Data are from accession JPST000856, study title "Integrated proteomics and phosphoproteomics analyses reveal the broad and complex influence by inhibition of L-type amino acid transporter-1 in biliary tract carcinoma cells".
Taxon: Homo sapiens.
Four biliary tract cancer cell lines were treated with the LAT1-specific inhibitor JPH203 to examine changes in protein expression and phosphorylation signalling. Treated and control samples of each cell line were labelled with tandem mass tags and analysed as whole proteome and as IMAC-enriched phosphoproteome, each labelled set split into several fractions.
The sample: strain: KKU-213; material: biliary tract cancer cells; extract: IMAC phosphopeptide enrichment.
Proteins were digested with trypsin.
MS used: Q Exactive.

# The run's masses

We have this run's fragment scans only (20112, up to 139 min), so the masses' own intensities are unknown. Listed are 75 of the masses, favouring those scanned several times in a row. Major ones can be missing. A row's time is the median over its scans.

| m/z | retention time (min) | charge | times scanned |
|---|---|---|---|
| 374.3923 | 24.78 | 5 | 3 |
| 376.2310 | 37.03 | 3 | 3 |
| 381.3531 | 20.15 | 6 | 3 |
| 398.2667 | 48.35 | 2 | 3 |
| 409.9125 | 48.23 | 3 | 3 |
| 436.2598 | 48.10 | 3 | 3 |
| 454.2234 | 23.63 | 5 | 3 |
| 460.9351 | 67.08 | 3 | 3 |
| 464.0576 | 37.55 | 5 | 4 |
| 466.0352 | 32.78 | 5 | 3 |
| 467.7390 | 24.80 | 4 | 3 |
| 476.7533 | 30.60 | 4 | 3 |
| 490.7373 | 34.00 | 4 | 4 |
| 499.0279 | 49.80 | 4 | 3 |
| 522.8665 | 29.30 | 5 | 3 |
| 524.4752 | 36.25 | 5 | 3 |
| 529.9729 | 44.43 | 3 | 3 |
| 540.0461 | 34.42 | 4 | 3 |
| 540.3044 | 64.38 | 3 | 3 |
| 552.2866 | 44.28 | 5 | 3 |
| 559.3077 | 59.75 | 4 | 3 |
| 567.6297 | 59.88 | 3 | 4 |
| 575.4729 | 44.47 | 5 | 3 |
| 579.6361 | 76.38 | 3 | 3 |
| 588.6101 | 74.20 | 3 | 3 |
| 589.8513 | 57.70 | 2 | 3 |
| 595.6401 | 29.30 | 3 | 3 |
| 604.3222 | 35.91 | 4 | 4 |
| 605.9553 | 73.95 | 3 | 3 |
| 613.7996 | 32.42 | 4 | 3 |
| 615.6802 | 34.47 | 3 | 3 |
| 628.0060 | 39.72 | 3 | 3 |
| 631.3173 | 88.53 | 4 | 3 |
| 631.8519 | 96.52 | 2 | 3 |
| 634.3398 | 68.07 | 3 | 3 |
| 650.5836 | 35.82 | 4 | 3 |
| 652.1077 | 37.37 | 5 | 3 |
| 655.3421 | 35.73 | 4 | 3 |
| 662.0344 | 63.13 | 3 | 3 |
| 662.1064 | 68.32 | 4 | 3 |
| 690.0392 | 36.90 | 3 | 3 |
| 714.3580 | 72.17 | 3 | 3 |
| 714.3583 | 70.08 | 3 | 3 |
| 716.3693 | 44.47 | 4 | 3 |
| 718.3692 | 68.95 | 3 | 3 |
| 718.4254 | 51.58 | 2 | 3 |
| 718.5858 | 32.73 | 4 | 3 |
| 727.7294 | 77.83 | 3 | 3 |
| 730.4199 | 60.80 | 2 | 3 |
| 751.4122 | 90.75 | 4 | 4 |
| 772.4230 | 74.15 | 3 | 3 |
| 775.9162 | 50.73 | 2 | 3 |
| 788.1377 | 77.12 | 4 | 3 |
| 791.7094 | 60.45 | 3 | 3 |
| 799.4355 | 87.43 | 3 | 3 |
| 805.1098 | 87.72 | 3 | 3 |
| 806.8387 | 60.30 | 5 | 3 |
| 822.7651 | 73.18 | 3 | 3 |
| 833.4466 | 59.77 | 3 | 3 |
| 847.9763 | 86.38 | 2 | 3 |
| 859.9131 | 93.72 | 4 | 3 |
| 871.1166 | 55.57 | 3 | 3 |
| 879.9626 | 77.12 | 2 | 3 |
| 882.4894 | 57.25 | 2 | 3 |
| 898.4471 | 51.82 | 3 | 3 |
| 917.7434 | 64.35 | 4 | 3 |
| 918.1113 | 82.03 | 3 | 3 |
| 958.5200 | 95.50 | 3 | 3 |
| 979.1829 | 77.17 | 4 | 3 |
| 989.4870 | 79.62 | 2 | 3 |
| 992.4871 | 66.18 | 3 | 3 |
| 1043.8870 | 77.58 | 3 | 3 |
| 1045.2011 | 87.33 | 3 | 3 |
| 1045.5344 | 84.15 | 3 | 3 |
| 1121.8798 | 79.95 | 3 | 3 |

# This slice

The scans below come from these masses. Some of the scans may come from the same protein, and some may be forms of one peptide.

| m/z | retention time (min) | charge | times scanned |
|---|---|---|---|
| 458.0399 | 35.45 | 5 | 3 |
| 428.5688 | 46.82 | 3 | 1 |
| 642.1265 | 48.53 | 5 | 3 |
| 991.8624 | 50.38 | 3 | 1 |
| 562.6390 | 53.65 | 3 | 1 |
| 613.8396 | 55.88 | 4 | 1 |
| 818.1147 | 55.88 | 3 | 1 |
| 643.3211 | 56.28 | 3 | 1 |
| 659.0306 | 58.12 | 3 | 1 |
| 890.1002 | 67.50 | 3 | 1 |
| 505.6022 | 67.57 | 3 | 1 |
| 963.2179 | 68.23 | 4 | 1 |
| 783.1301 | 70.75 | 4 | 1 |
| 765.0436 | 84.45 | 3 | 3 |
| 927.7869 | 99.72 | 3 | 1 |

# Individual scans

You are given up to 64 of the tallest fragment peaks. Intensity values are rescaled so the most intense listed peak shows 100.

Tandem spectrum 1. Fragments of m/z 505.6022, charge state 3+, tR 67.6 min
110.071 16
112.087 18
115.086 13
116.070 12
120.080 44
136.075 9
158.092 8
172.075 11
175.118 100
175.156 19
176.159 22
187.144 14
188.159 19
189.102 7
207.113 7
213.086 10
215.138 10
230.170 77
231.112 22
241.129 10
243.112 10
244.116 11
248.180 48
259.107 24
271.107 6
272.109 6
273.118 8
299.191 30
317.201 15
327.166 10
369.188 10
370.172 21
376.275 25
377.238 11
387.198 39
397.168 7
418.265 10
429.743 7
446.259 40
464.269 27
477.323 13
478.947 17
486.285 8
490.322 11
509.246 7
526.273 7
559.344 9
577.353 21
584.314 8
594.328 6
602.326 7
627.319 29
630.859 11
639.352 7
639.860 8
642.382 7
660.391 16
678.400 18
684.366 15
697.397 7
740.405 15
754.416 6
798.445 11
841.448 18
Potential peptides: no reliable match

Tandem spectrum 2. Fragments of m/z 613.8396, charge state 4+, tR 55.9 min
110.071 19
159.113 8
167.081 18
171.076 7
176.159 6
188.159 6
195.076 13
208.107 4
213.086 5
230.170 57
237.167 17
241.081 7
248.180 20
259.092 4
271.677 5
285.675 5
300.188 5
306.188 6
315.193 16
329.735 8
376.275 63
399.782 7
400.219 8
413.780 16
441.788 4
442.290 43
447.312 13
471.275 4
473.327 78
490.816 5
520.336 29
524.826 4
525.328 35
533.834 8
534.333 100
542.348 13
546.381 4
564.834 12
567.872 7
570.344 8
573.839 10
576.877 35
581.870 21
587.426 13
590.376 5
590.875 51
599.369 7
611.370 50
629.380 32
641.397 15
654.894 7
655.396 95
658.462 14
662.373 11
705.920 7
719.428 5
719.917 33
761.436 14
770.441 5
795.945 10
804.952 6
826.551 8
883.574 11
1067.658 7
Potential peptides:
1. (tmt)-K(tmt)APAGPSLEETSVSS(ph)PK(tmt) | 99%
Identified fragments:
110.071 19 unknown
159.113 8 unknown
167.081 18 unknown
171.076 7 unknown
176.159 6 unknown
188.159 6 unknown
195.076 13 unknown
208.107 4 unknown
213.086 5 unknown
230.170 57 intact tag
237.167 17 y2^2
241.081 7 int EE-H2O
248.180 20 unknown
259.092 4 int EE
271.677 5 y3-H3PO4^2
285.675 5 unknown
300.188 5 unknown
306.188 6 unknown
315.193 16 y4-H3PO4^2
329.735 8 b2^2
376.275 63 y1
399.782 7 unknown
400.219 8 unknown
413.780 16 b4^2
441.788 4 unknown
442.290 43 b5^2
447.312 13 unknown
471.275 4 unknown
473.327 78 y2
490.816 5 b6^2
520.336 29 unknown
524.826 4 unknown
525.328 35 b7-H2O^2
533.834 8 unknown
534.333 100 b7^2
542.348 13 y3-H3PO4
546.381 4 unknown
564.834 12 unknown
567.872 7 unknown
570.344 8 unknown
573.839 10 unknown
576.877 35 unknown
581.870 21 b8-H2O^2
587.426 13 b1
590.376 5 unknown
590.875 51 b8^2
599.369 7 unknown
611.370 50 unknown
629.380 32 y4-H3PO4
641.397 15 unknown
654.894 7 unknown
655.396 95 b9^2
658.462 14 b2
662.373 11 unknown
705.920 7 unknown
719.428 5 unknown
719.917 33 b10^2
761.436 14 b11-H2O^2
770.441 5 b11^2
795.945 10 unknown
804.952 6 b12-H2O^2
826.551 8 b4
883.574 11 b5
1067.658 7 b7

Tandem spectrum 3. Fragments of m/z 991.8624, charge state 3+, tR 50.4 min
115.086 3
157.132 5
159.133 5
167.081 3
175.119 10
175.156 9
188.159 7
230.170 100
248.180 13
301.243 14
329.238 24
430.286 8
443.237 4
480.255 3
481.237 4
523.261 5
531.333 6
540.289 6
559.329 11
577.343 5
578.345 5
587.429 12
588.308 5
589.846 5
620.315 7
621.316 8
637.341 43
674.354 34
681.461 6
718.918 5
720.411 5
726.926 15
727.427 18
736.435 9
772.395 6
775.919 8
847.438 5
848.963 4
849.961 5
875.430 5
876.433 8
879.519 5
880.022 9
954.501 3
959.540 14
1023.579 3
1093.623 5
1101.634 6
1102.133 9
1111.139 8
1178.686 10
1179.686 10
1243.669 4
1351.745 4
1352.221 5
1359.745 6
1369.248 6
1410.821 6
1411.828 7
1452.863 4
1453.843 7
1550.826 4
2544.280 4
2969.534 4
Potential peptides:
1. (tmt)-VTEN(deam)GGS(ph)PQGIK(tmt)SPSK(tmt)PPGPNR as its M+1 isotope | 90%
Identified fragments:
115.086 3 unknown
157.132 5 unknown
159.133 5 unknown
167.081 3 unknown
175.119 10 y1
175.156 9 unknown
188.159 7 unknown
230.170 100 intact tag
248.180 13 unknown
301.243 14 a1
329.238 24 b1
430.286 8 b2
443.237 4 y4
480.255 3 unknown
481.237 4 unknown
523.261 5 y5-NH3
531.333 6 a3
540.289 6 y5
559.329 11 b3
577.343 5 unknown
578.345 5 unknown
587.429 12 unknown
588.308 5 unknown
589.846 5 y9^2
620.315 7 y6-NH3
621.316 8 y6-NH3 isotope
637.341 43 y6
674.354 34 b4
681.461 6 unknown
718.918 5 unknown
720.411 5 unknown
726.926 15 unknown
727.427 18 unknown
736.435 9 unknown
772.395 6 unknown
775.919 8 unknown
847.438 5 unknown
848.963 4 b13-H3PO4^2
849.961 5 unknown
875.430 5 unknown
876.433 8 unknown
879.519 5 unknown
880.022 9 unknown
954.501 3 unknown
959.540 14 unknown
1023.579 3 unknown
1093.623 5 unknown
1101.634 6 unknown
1102.133 9 unknown
1111.139 8 unknown
1178.686 10 y9
1179.686 10 y9 isotope
1243.669 4 unknown
1351.745 4 unknown
1352.221 5 unknown
1359.745 6 unknown
1369.248 6 unknown
1410.821 6 unknown
1411.828 7 unknown
1452.863 4 unknown
1453.843 7 unknown
1550.826 4 unknown
2544.280 4 unknown
2969.534 4 unknown

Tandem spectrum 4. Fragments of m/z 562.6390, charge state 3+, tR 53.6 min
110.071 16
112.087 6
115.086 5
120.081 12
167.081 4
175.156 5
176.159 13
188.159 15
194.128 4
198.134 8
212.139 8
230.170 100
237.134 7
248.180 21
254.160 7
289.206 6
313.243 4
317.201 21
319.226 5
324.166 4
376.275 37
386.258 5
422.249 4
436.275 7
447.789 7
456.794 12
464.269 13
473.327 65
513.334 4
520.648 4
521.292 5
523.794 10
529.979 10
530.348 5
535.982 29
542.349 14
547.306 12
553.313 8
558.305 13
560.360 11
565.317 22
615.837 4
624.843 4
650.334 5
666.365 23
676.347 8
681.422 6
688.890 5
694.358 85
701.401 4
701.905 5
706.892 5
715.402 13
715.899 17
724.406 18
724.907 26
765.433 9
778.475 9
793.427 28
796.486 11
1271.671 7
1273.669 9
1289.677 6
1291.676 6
Potential peptides:
1. (tmt)-SFTEVPRS(ph)PK(tmt) | 99%
Identified fragments:
110.071 16 unknown
112.087 6 imm(R-NH3)
115.086 5 unknown
120.081 12 imm(F)
167.081 4 unknown
175.156 5 unknown
176.159 13 unknown
188.159 15 unknown
194.128 4 unknown
198.134 8 unknown
212.139 8 unknown
230.170 100 intact tag
237.134 7 unknown
248.180 21 unknown
254.160 7 int PR
289.206 6 a1
313.243 4 unknown
317.201 21 b1
319.226 5 unknown
324.166 4 unknown
376.275 37 y1
386.258 5 unknown
422.249 4 unknown
436.275 7 a2
447.789 7 y6-H3PO4^2
456.794 12 unknown
464.269 13 b2
473.327 65 y2
513.334 4 unknown
520.648 4 unknown
521.292 5 unknown
523.794 10 b7^2
529.979 10 parent-H3PO4^3
530.348 5 unknown
535.982 29 unknown
542.349 14 y3-H3PO4
547.306 12 b3-H2O
553.313 8 unknown
558.305 13 b8-H3PO4^2
560.360 11 unknown
565.317 22 b3
615.837 4 unknown
624.843 4 unknown
650.334 5 unknown
666.365 23 a4
676.347 8 b4-H2O
681.422 6 unknown
688.890 5 unknown
694.358 85 b4
701.401 4 unknown
701.905 5 unknown
706.892 5 unknown
715.402 13 unknown
715.899 17 unknown
724.406 18 unknown
724.907 26 unknown
765.433 9 a5
778.475 9 unknown
793.427 28 b5
796.486 11 unknown
1271.671 7 unknown
1273.669 9 unknown
1289.677 6 unknown
1291.676 6 unknown

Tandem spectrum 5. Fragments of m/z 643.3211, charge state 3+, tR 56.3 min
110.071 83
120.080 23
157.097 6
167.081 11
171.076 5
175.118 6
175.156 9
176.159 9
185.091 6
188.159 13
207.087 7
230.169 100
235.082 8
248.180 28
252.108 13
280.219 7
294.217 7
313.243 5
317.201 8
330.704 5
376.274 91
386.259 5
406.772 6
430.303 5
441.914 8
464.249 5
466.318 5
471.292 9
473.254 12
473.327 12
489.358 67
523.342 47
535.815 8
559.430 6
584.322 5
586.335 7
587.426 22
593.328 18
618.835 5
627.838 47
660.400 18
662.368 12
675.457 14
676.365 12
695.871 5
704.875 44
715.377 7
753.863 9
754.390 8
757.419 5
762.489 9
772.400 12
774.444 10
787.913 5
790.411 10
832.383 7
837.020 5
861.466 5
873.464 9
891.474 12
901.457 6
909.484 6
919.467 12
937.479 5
Potential peptides:
1. (tmt)-SSS(ph)LEGFHNHFK(tmt) | 50%
2. (tmt)-SS(ph)SLEGFHNHFK(tmt) | 45%
Identified fragments for the leading candidate:
110.071 83 imm(H)
120.080 23 imm(F)
157.097 6 unknown
167.081 11 unknown
171.076 5 unknown
175.118 6 unknown
175.156 9 unknown
176.159 9 unknown
185.091 6 unknown
188.159 13 unknown
207.087 7 unknown
230.169 100 intact tag
235.082 8 unknown
248.180 28 unknown
252.108 13 unknown
280.219 7 unknown
294.217 7 unknown
313.243 5 unknown
317.201 8 b1
330.704 5 y3^2
376.274 91 y1
386.259 5 unknown
406.772 6 unknown
430.303 5 unknown
441.914 8 unknown
464.249 5 unknown
466.318 5 unknown
471.292 9 unknown
473.254 12 b3-H3PO4
473.327 12 unknown
489.358 67 unknown
523.342 47 y2
535.815 8 unknown
559.430 6 unknown
584.322 5 unknown
586.335 7 b4-H3PO4
587.426 22 unknown
593.328 18 unknown
618.835 5 unknown
627.838 47 unknown
660.400 18 y3
662.368 12 unknown
675.457 14 unknown
676.365 12 unknown
695.871 5 unknown
704.875 44 unknown
715.377 7 b5-H3PO4
753.863 9 y10-H2O^2
754.390 8 unknown
757.419 5 y4-NH3
762.489 9 unknown
772.400 12 b6-H3PO4
774.444 10 y4
787.913 5 unknown
790.411 10 unknown
832.383 7 unknown
837.020 5 unknown
861.466 5 unknown
873.464 9 unknown
891.474 12 unknown
901.457 6 unknown
909.484 6 unknown
919.467 12 b7-H3PO4
937.479 5 unknown

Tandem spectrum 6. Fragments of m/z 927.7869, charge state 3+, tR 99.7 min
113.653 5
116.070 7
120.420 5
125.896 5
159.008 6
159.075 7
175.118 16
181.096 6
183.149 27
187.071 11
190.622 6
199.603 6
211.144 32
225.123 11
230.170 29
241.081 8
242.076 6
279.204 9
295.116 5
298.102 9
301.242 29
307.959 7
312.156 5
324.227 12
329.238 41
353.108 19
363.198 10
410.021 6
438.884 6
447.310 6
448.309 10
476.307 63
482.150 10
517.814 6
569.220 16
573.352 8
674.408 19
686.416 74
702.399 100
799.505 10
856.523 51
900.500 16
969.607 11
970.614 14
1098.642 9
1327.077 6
Potential peptides:
1. (tmt)-VFPEPTES(ph)GDEGEELGLPLLSTR | 95%
Identified fragments:
113.653 5 unknown
116.070 7 unknown
120.420 5 unknown
125.896 5 unknown
159.008 6 unknown
159.075 7 int EG-CO
175.118 16 y1
181.096 6 unknown
183.149 27 int LP-CO
187.071 11 int EG
190.622 6 unknown
199.603 6 unknown
211.144 32 int LP
225.123 11 unknown
230.170 29 intact tag
241.081 8 unknown
242.076 6 unknown
279.204 9 unknown
295.116 5 unknown
298.102 9 unknown
301.242 29 a1
307.959 7 unknown
312.156 5 unknown
324.227 12 int LPL
329.238 41 b1
353.108 19 unknown
363.198 10 y3
410.021 6 unknown
438.884 6 unknown
447.310 6 unknown
448.309 10 a2
476.307 63 b2
482.150 10 unknown
517.814 6 unknown
569.220 16 unknown
573.352 8 unknown
674.408 19 a4
686.416 74 y6
702.399 100 b4
799.505 10 y7
856.523 51 y8
900.500 16 b6
969.607 11 y9
970.614 14 unknown
1098.642 9 y10
1327.077 6 unknown

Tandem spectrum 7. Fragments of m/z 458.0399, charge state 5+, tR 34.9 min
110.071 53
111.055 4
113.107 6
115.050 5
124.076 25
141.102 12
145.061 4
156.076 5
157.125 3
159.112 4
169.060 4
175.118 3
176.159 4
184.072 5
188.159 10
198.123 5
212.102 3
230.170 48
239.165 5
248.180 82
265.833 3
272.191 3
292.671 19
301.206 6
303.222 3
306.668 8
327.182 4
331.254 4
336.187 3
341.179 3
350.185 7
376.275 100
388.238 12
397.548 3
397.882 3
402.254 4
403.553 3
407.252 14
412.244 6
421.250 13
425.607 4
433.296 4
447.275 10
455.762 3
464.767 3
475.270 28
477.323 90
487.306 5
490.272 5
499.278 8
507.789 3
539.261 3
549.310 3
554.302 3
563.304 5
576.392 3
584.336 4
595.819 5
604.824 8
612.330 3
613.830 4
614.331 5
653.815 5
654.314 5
Potential peptides: none found

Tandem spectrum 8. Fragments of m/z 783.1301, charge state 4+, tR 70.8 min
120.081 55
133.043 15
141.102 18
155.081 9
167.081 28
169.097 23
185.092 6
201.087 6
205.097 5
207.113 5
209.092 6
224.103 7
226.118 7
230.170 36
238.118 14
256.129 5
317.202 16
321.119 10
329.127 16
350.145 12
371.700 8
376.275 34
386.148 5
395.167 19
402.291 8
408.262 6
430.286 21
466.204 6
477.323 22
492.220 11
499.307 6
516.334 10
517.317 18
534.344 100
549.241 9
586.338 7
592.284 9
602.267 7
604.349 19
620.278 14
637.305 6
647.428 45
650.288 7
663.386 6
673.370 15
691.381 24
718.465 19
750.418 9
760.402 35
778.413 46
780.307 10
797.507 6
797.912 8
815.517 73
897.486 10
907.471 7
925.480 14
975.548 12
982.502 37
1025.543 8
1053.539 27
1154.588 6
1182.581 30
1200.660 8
Potential peptides:
1. (tmt)-SISSSSFGAEPSAPGGGGS(ph)PGAC(cam)PALGTK(tmt) | 90%
2. (tmt)-SISSSSFGAEPS(ph)APGGGGSPGAC(cam)PALGTK(tmt) | 10%
Identified fragments for the leading candidate:
120.081 55 imm(F)
133.043 15 imm(C(cam))
141.102 18 int AP-CO
155.081 9 int PG
167.081 28 int PS-H2O
169.097 23 int AP
185.092 6 int PS
201.087 6 int AE
205.097 5 int FG
207.113 5 unknown
209.092 6 unknown
224.103 7 unknown
226.118 7 int APG
230.170 36 intact tag
238.118 14 int PSA-H2O
256.129 5 int PSA
317.202 16 b1
321.119 10 unknown
329.127 16 int AC(cam)P
350.145 12 unknown
371.700 8 unknown
376.275 34 y1
386.148 5 int PGAC(cam)
395.167 19 unknown
402.291 8 a2
408.262 6 y6^2
430.286 21 b2
466.204 6 unknown
477.323 22 y2
492.220 11 unknown
499.307 6 b3-H2O
516.334 10 y3-H2O
517.317 18 b3
534.344 100 y3
549.241 9 unknown
586.338 7 b4-H2O
592.284 9 unknown
602.267 7 unknown
604.349 19 b4
620.278 14 unknown
637.305 6 unknown
647.428 45 y4
650.288 7 unknown
663.386 6 a5
673.370 15 b5-H2O
691.381 24 b5
718.465 19 y5
750.418 9 a6
760.402 35 b6-H2O
778.413 46 b6
780.307 10 unknown
797.507 6 y6-H2O
797.912 8 y16-H3PO4^2
815.517 73 y6
897.486 10 a7
907.471 7 b7-H2O
925.480 14 b7
975.548 12 y7
982.502 37 b8
1025.543 8 a9
1053.539 27 b9
1154.588 6 a10
1182.581 30 b10
1200.660 8 y10

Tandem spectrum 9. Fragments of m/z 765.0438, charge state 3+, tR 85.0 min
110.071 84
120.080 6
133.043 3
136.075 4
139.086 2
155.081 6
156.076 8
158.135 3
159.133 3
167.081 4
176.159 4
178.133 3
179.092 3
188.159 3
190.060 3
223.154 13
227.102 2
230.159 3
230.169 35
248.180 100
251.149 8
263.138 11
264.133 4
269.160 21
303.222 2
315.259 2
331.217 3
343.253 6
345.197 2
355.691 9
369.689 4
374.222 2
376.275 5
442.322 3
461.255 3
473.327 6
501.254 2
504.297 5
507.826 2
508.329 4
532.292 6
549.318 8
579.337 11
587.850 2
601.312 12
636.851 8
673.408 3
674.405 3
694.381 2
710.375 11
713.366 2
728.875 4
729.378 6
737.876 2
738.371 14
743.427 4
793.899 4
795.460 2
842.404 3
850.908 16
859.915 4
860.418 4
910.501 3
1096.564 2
Potential peptides: none found

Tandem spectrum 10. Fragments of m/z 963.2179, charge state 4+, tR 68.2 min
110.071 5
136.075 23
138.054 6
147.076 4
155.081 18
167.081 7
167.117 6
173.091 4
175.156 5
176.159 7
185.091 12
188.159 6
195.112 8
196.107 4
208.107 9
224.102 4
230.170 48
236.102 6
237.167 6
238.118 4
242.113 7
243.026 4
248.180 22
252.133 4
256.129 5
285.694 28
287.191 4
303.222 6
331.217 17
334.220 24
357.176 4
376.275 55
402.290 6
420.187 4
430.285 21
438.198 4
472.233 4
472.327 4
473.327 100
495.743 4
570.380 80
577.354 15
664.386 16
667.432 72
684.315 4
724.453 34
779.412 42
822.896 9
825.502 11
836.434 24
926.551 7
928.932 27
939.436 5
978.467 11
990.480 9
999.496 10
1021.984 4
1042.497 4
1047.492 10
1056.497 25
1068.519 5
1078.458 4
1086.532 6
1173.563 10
Potential peptides:
1. (tmt)-TVFSN(deam)GY(ph)SSPSMRPDVSSPPSSSSTATTGPPPK(tmt) | 90%
Identified fragments:
110.071 5 unknown
136.075 23 imm(Y)
138.054 6 unknown
147.076 4 unknown
155.081 18 int GP
167.081 7 int SP-H2O
167.117 6 int PP-CO
173.091 4 int TA
175.156 5 unknown
176.159 7 unknown
185.091 12 int SP
188.159 6 unknown
195.112 8 int PP
196.107 4 unknown
208.107 9 unknown
224.102 4 unknown
230.170 48 intact tag
236.102 6 unknown
237.167 6 y2^2
238.118 4 int TGP-H2O
242.113 7 unknown
243.026 4 unknown
248.180 22 unknown
252.133 4 int GPP
256.129 5 int TGP
285.694 28 y3^2
287.191 4 unknown
303.222 6 a1
331.217 17 b1
334.220 24 y4^2
357.176 4 int TTGP
376.275 55 y1
402.290 6 a2
420.187 4 unknown
430.285 21 b2
438.198 4 unknown
472.233 4 int PSMR
472.327 4 unknown
473.327 100 y2
495.743 4 unknown
570.380 80 y3
577.354 15 b3
664.386 16 b4
667.432 72 y4
684.315 4 int PSMRPD
724.453 34 y5
779.412 42 b5
822.896 9 unknown
825.502 11 y6
836.434 24 b6
926.551 7 y7
928.932 27 unknown
939.436 5 unknown
978.467 11 unknown
990.480 9 unknown
999.496 10 unknown
1021.984 4 unknown
1042.497 4 unknown
1047.492 10 unknown
1056.497 25 unknown
1068.519 5 unknown
1078.458 4 unknown
1086.532 6 unknown
1173.563 10 unknown

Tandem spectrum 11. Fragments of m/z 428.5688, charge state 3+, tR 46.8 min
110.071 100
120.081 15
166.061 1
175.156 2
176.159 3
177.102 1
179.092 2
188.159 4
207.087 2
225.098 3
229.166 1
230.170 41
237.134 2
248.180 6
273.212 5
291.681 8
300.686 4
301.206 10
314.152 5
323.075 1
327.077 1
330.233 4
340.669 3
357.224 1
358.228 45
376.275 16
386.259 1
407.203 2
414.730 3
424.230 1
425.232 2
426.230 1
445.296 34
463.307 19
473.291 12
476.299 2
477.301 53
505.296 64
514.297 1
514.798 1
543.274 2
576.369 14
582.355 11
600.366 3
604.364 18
Potential peptides:
1. (tmt)-AGFVHS(ph)K(tmt) | 99%
Identified fragments:
110.071 100 imm(H)
120.081 15 imm(F)
166.061 1 unknown
175.156 2 unknown
176.159 3 unknown
177.102 1 unknown
179.092 2 unknown
188.159 4 unknown
207.087 2 unknown
225.098 3 unknown
229.166 1 unknown
230.170 41 intact tag
237.134 2 int VH
248.180 6 unknown
273.212 5 a1
291.681 8 y3-H3PO4^2
300.686 4 unknown
301.206 10 b1
314.152 5 unknown
323.075 1 unknown
327.077 1 unknown
330.233 4 a2
340.669 3 y3^2
357.224 1 unknown
358.228 45 b2
376.275 16 y1
386.259 1 unknown
407.203 2 unknown
414.730 3 unknown
424.230 1 unknown
425.232 2 unknown
426.230 1 unknown
445.296 34 y2-H3PO4
463.307 19 unknown
473.291 12 unknown
476.299 2 unknown
477.301 53 a3
505.296 64 b3
514.297 1 unknown
514.798 1 unknown
543.274 2 y2
576.369 14 a4
582.355 11 y3-H3PO4
600.366 3 unknown
604.364 18 b4

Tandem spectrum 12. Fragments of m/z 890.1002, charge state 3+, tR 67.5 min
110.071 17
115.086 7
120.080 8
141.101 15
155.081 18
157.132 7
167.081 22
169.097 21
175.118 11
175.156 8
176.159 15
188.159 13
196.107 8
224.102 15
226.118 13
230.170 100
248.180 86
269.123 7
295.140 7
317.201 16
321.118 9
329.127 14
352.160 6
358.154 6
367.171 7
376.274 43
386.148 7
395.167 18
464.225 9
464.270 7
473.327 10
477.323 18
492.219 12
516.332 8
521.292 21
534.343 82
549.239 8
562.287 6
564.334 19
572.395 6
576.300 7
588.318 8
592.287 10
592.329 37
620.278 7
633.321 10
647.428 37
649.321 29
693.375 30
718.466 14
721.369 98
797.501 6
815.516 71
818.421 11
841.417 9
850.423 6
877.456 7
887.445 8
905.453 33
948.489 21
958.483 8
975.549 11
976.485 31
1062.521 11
Compared with scan 8, this peptide measures about 461.21 Da lighter. Recurring here: scan 8's b1, y1, y2, y3, y4, y5, y6 and y7. Moved by the same mass: scan 8's b7 to 464.27 (b2 here), b8 to 521.29 (b3 here), b9 to 592.33 (b4 here), b10 to 721.37 (b5 here).
Potential peptides:
1. (tmt)-SFGAEPSAPGGGGS(ph)PGAC(cam)PALGTK(tmt) | 99%
Identified fragments:
110.071 17 unknown
115.086 7 unknown
120.080 8 imm(F)
141.101 15 int AP-CO
155.081 18 int PG
157.132 7 unknown
167.081 22 unknown
169.097 21 int AP
175.118 11 unknown
175.156 8 unknown
176.159 15 unknown
188.159 13 unknown
196.107 8 unknown
224.102 15 unknown
226.118 13 int APG
230.170 100 intact tag
248.180 86 unknown
269.123 7 int PGGG
295.140 7 unknown
317.201 16 b1
321.118 9 unknown
329.127 14 int AC(cam)P
352.160 6 unknown
358.154 6 unknown
367.171 7 unknown
376.274 43 y1
386.148 7 int PGAC(cam)
395.167 18 unknown
464.225 9 unknown
464.270 7 b2
473.327 10 unknown
477.323 18 y2
492.219 12 unknown
516.332 8 y3-H2O
521.292 21 b3
534.343 82 y3
549.239 8 unknown
562.287 6 unknown
564.334 19 a4
572.395 6 unknown
576.300 7 unknown
588.318 8 unknown
592.287 10 unknown
592.329 37 b4
620.278 7 unknown
633.321 10 unknown
647.428 37 y4
649.321 29 unknown
693.375 30 a5
718.466 14 y5
721.369 98 b5
797.501 6 y6-H2O
815.516 71 y6
818.421 11 b6
841.417 9 unknown
850.423 6 unknown
877.456 7 a7
887.445 8 b7-H2O
905.453 33 b7
948.489 21 unknown
958.483 8 b8-H2O
975.549 11 y7
976.485 31 b8
1062.521 11 unknown

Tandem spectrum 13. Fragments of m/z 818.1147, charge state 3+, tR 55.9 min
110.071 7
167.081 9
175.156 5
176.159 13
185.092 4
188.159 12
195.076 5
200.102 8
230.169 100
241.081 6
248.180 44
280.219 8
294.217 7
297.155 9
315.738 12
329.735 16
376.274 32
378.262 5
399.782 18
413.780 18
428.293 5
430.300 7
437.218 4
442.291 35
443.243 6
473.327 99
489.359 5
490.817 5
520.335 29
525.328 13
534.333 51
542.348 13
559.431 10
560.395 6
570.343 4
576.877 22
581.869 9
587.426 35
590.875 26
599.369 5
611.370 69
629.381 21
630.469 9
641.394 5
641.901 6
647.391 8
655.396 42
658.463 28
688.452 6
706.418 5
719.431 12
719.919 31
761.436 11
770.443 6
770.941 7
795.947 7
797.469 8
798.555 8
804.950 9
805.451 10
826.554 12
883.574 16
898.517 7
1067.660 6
Potential peptides:
1. (tmt)-K(tmt)APAGPSLEETSVSS(ph)PK(tmt) | 45%
2. (tmt)-K(tmt)APAGPSLEET(ph)SVSSPK(tmt) | 35%
3. (tmt)-K(tmt)APAGPSLEETS(ph)VSSPK(tmt) | 15%
Identified fragments for the leading candidate:
110.071 7 unknown
167.081 9 int PS-H2O
175.156 5 unknown
176.159 13 unknown
185.092 4 int PS
188.159 12 unknown
195.076 5 unknown
200.102 8 unknown
230.169 100 intact tag
241.081 6 unknown
248.180 44 unknown
280.219 8 unknown
294.217 7 b1^2
297.155 9 int APAG
315.738 12 unknown
329.735 16 b2^2
376.274 32 y1
378.262 5 b3^2
399.782 18 unknown
413.780 18 b4^2
428.293 5 unknown
430.300 7 unknown
437.218 4 unknown
442.291 35 b5^2
443.243 6 unknown
473.327 99 y2
489.359 5 unknown
490.817 5 b6^2
520.335 29 unknown
525.328 13 b7-H2O^2
534.333 51 b7^2
542.348 13 y3-H3PO4
559.431 10 a1
560.395 6 unknown
570.343 4 unknown
576.877 22 unknown
581.869 9 b8-H2O^2
587.426 35 b1
590.875 26 b8^2
599.369 5 unknown
611.370 69 unknown
629.381 21 y4-H3PO4
630.469 9 a2
641.394 5 unknown
641.901 6 unknown
647.391 8 unknown
655.396 42 b9^2
658.463 28 b2
688.452 6 unknown
706.418 5 unknown
719.431 12 unknown
719.919 31 b10^2
761.436 11 b11-H2O^2
770.443 6 b11^2
770.941 7 b11^2 isotope
795.947 7 unknown
797.469 8 unknown
798.555 8 a4
804.950 9 b12-H2O^2
805.451 10 b12-NH3^2
826.554 12 b4
883.574 16 b5
898.517 7 unknown
1067.660 6 b7

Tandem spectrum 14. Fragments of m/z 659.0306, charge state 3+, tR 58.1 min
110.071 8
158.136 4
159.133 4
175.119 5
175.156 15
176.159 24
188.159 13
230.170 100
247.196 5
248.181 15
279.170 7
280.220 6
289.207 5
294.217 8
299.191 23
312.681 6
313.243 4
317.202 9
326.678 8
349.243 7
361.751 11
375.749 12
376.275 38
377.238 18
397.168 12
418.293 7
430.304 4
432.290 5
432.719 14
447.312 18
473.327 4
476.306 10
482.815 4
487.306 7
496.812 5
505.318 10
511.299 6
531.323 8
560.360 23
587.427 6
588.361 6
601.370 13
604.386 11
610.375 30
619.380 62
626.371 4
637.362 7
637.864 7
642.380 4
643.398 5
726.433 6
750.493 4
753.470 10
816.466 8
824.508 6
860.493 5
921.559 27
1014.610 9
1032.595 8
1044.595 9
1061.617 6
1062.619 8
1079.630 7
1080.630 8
Potential peptides:
1. (tmt)-K(tmt)YIES(ph)PDVEK(tmt) | 99%
Identified fragments:
110.071 8 unknown
158.136 4 unknown
159.133 4 unknown
175.119 5 unknown
175.156 15 unknown
176.159 24 unknown
188.159 13 unknown
230.170 100 intact tag
247.196 5 unknown
248.181 15 unknown
279.170 7 unknown
280.220 6 unknown
289.207 5 unknown
294.217 8 b1^2
299.191 23 unknown
312.681 6 unknown
313.243 4 unknown
317.202 9 unknown
326.678 8 unknown
349.243 7 unknown
361.751 11 unknown
375.749 12 b2^2
376.275 38 y1
377.238 18 unknown
397.168 12 unknown
418.293 7 unknown
430.304 4 unknown
432.290 5 b3^2
432.719 14 unknown
447.312 18 unknown
473.327 4 unknown
476.306 10 unknown
482.815 4 unknown
487.306 7 y2-H2O
496.812 5 b4^2
505.318 10 y2
511.299 6 unknown
531.323 8 b5-H3PO4^2
560.360 23 unknown
587.427 6 b1
588.361 6 unknown
601.370 13 unknown
604.386 11 y3
610.375 30 unknown
619.380 62 unknown
626.371 4 parent-H3PO4^3
637.362 7 b7-H3PO4^2
637.864 7 b7-H3PO4^2 isotope
642.380 4 unknown
643.398 5 unknown
726.433 6 unknown
750.493 4 b2
753.470 10 unknown
816.466 8 y5
824.508 6 unknown
860.493 5 unknown
921.559 27 unknown
1014.610 9 unknown
1032.595 8 unknown
1044.595 9 unknown
1061.617 6 unknown
1062.619 8 unknown
1079.630 7 unknown
1080.630 8 unknown

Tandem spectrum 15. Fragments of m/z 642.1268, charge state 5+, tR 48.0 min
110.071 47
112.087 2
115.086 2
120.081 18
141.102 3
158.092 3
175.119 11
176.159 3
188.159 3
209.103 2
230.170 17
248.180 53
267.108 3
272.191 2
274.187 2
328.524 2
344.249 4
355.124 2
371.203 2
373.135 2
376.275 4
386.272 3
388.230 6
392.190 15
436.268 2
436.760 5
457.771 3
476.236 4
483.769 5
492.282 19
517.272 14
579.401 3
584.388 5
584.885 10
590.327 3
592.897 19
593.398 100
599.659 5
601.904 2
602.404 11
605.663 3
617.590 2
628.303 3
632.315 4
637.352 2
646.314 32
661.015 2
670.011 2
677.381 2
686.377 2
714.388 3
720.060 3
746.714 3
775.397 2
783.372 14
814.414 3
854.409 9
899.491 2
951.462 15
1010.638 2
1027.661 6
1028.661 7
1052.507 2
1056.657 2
Potential peptides: no confident match

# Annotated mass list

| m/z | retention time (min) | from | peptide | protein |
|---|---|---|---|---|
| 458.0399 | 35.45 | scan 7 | unknown | - |
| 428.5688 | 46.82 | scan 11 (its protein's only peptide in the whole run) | (tmt)-AGFVHS(ph)K(tmt) | ERCC6L (rests on one peptide) |
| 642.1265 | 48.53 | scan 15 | unknown | - |
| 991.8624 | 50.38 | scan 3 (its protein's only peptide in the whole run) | (tmt)-VTEN(deam)GGS(ph)PQGIK(tmt)SPSK(tmt)PPGPNR as its M+1 isotope | RREB1 (rests on one peptide) |
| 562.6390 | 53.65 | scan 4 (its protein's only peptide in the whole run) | (tmt)-SFTEVPRS(ph)PK(tmt) | SVIL (rests on one peptide) |
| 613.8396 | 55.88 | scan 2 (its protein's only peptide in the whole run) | (tmt)-K(tmt)APAGPSLEETSVSS(ph)PK(tmt) | HEATR6 (rests on one peptide) |
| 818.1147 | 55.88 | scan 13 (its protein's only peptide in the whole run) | (tmt)-K(tmt)APAGPSLEETSVSS(ph)PK(tmt) (site uncertain) | HEATR6 (rests on one peptide) |
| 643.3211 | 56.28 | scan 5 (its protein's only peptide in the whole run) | (tmt)-SSS(ph)LEGFHNHFK(tmt) (site uncertain) | GAB1 (or a close relative) (rests on one peptide) |
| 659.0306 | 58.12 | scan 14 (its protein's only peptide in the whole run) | (tmt)-K(tmt)YIES(ph)PDVEK(tmt) | TAF7 (rests on one peptide) |
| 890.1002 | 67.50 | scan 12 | (tmt)-SFGAEPSAPGGGGS(ph)PGAC(cam)PALGTK(tmt) | RTN3 |
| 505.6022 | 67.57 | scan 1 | unknown | - |
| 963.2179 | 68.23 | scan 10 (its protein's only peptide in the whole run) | (tmt)-TVFSN(deam)GY(ph)SSPSMRPDVSSPPSSSSTATTGPPPK(tmt) | NR3C1 (rests on one peptide) |
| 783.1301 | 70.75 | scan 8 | (tmt)-SISSSSFGAEPSAPGGGGS(ph)PGAC(cam)PALGTK(tmt) (site uncertain) | RTN3 |
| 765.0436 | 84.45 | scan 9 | unknown | - |
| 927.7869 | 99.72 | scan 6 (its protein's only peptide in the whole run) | (tmt)-VFPEPTES(ph)GDEGEELGLPLLSTR | WRAP53 (rests on one peptide) |

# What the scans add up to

- Scans 8 and 12: 2 peptides of Reticulon-3 (RTN3, O95197). These scans cover residues 12-40 of its 1032 residues.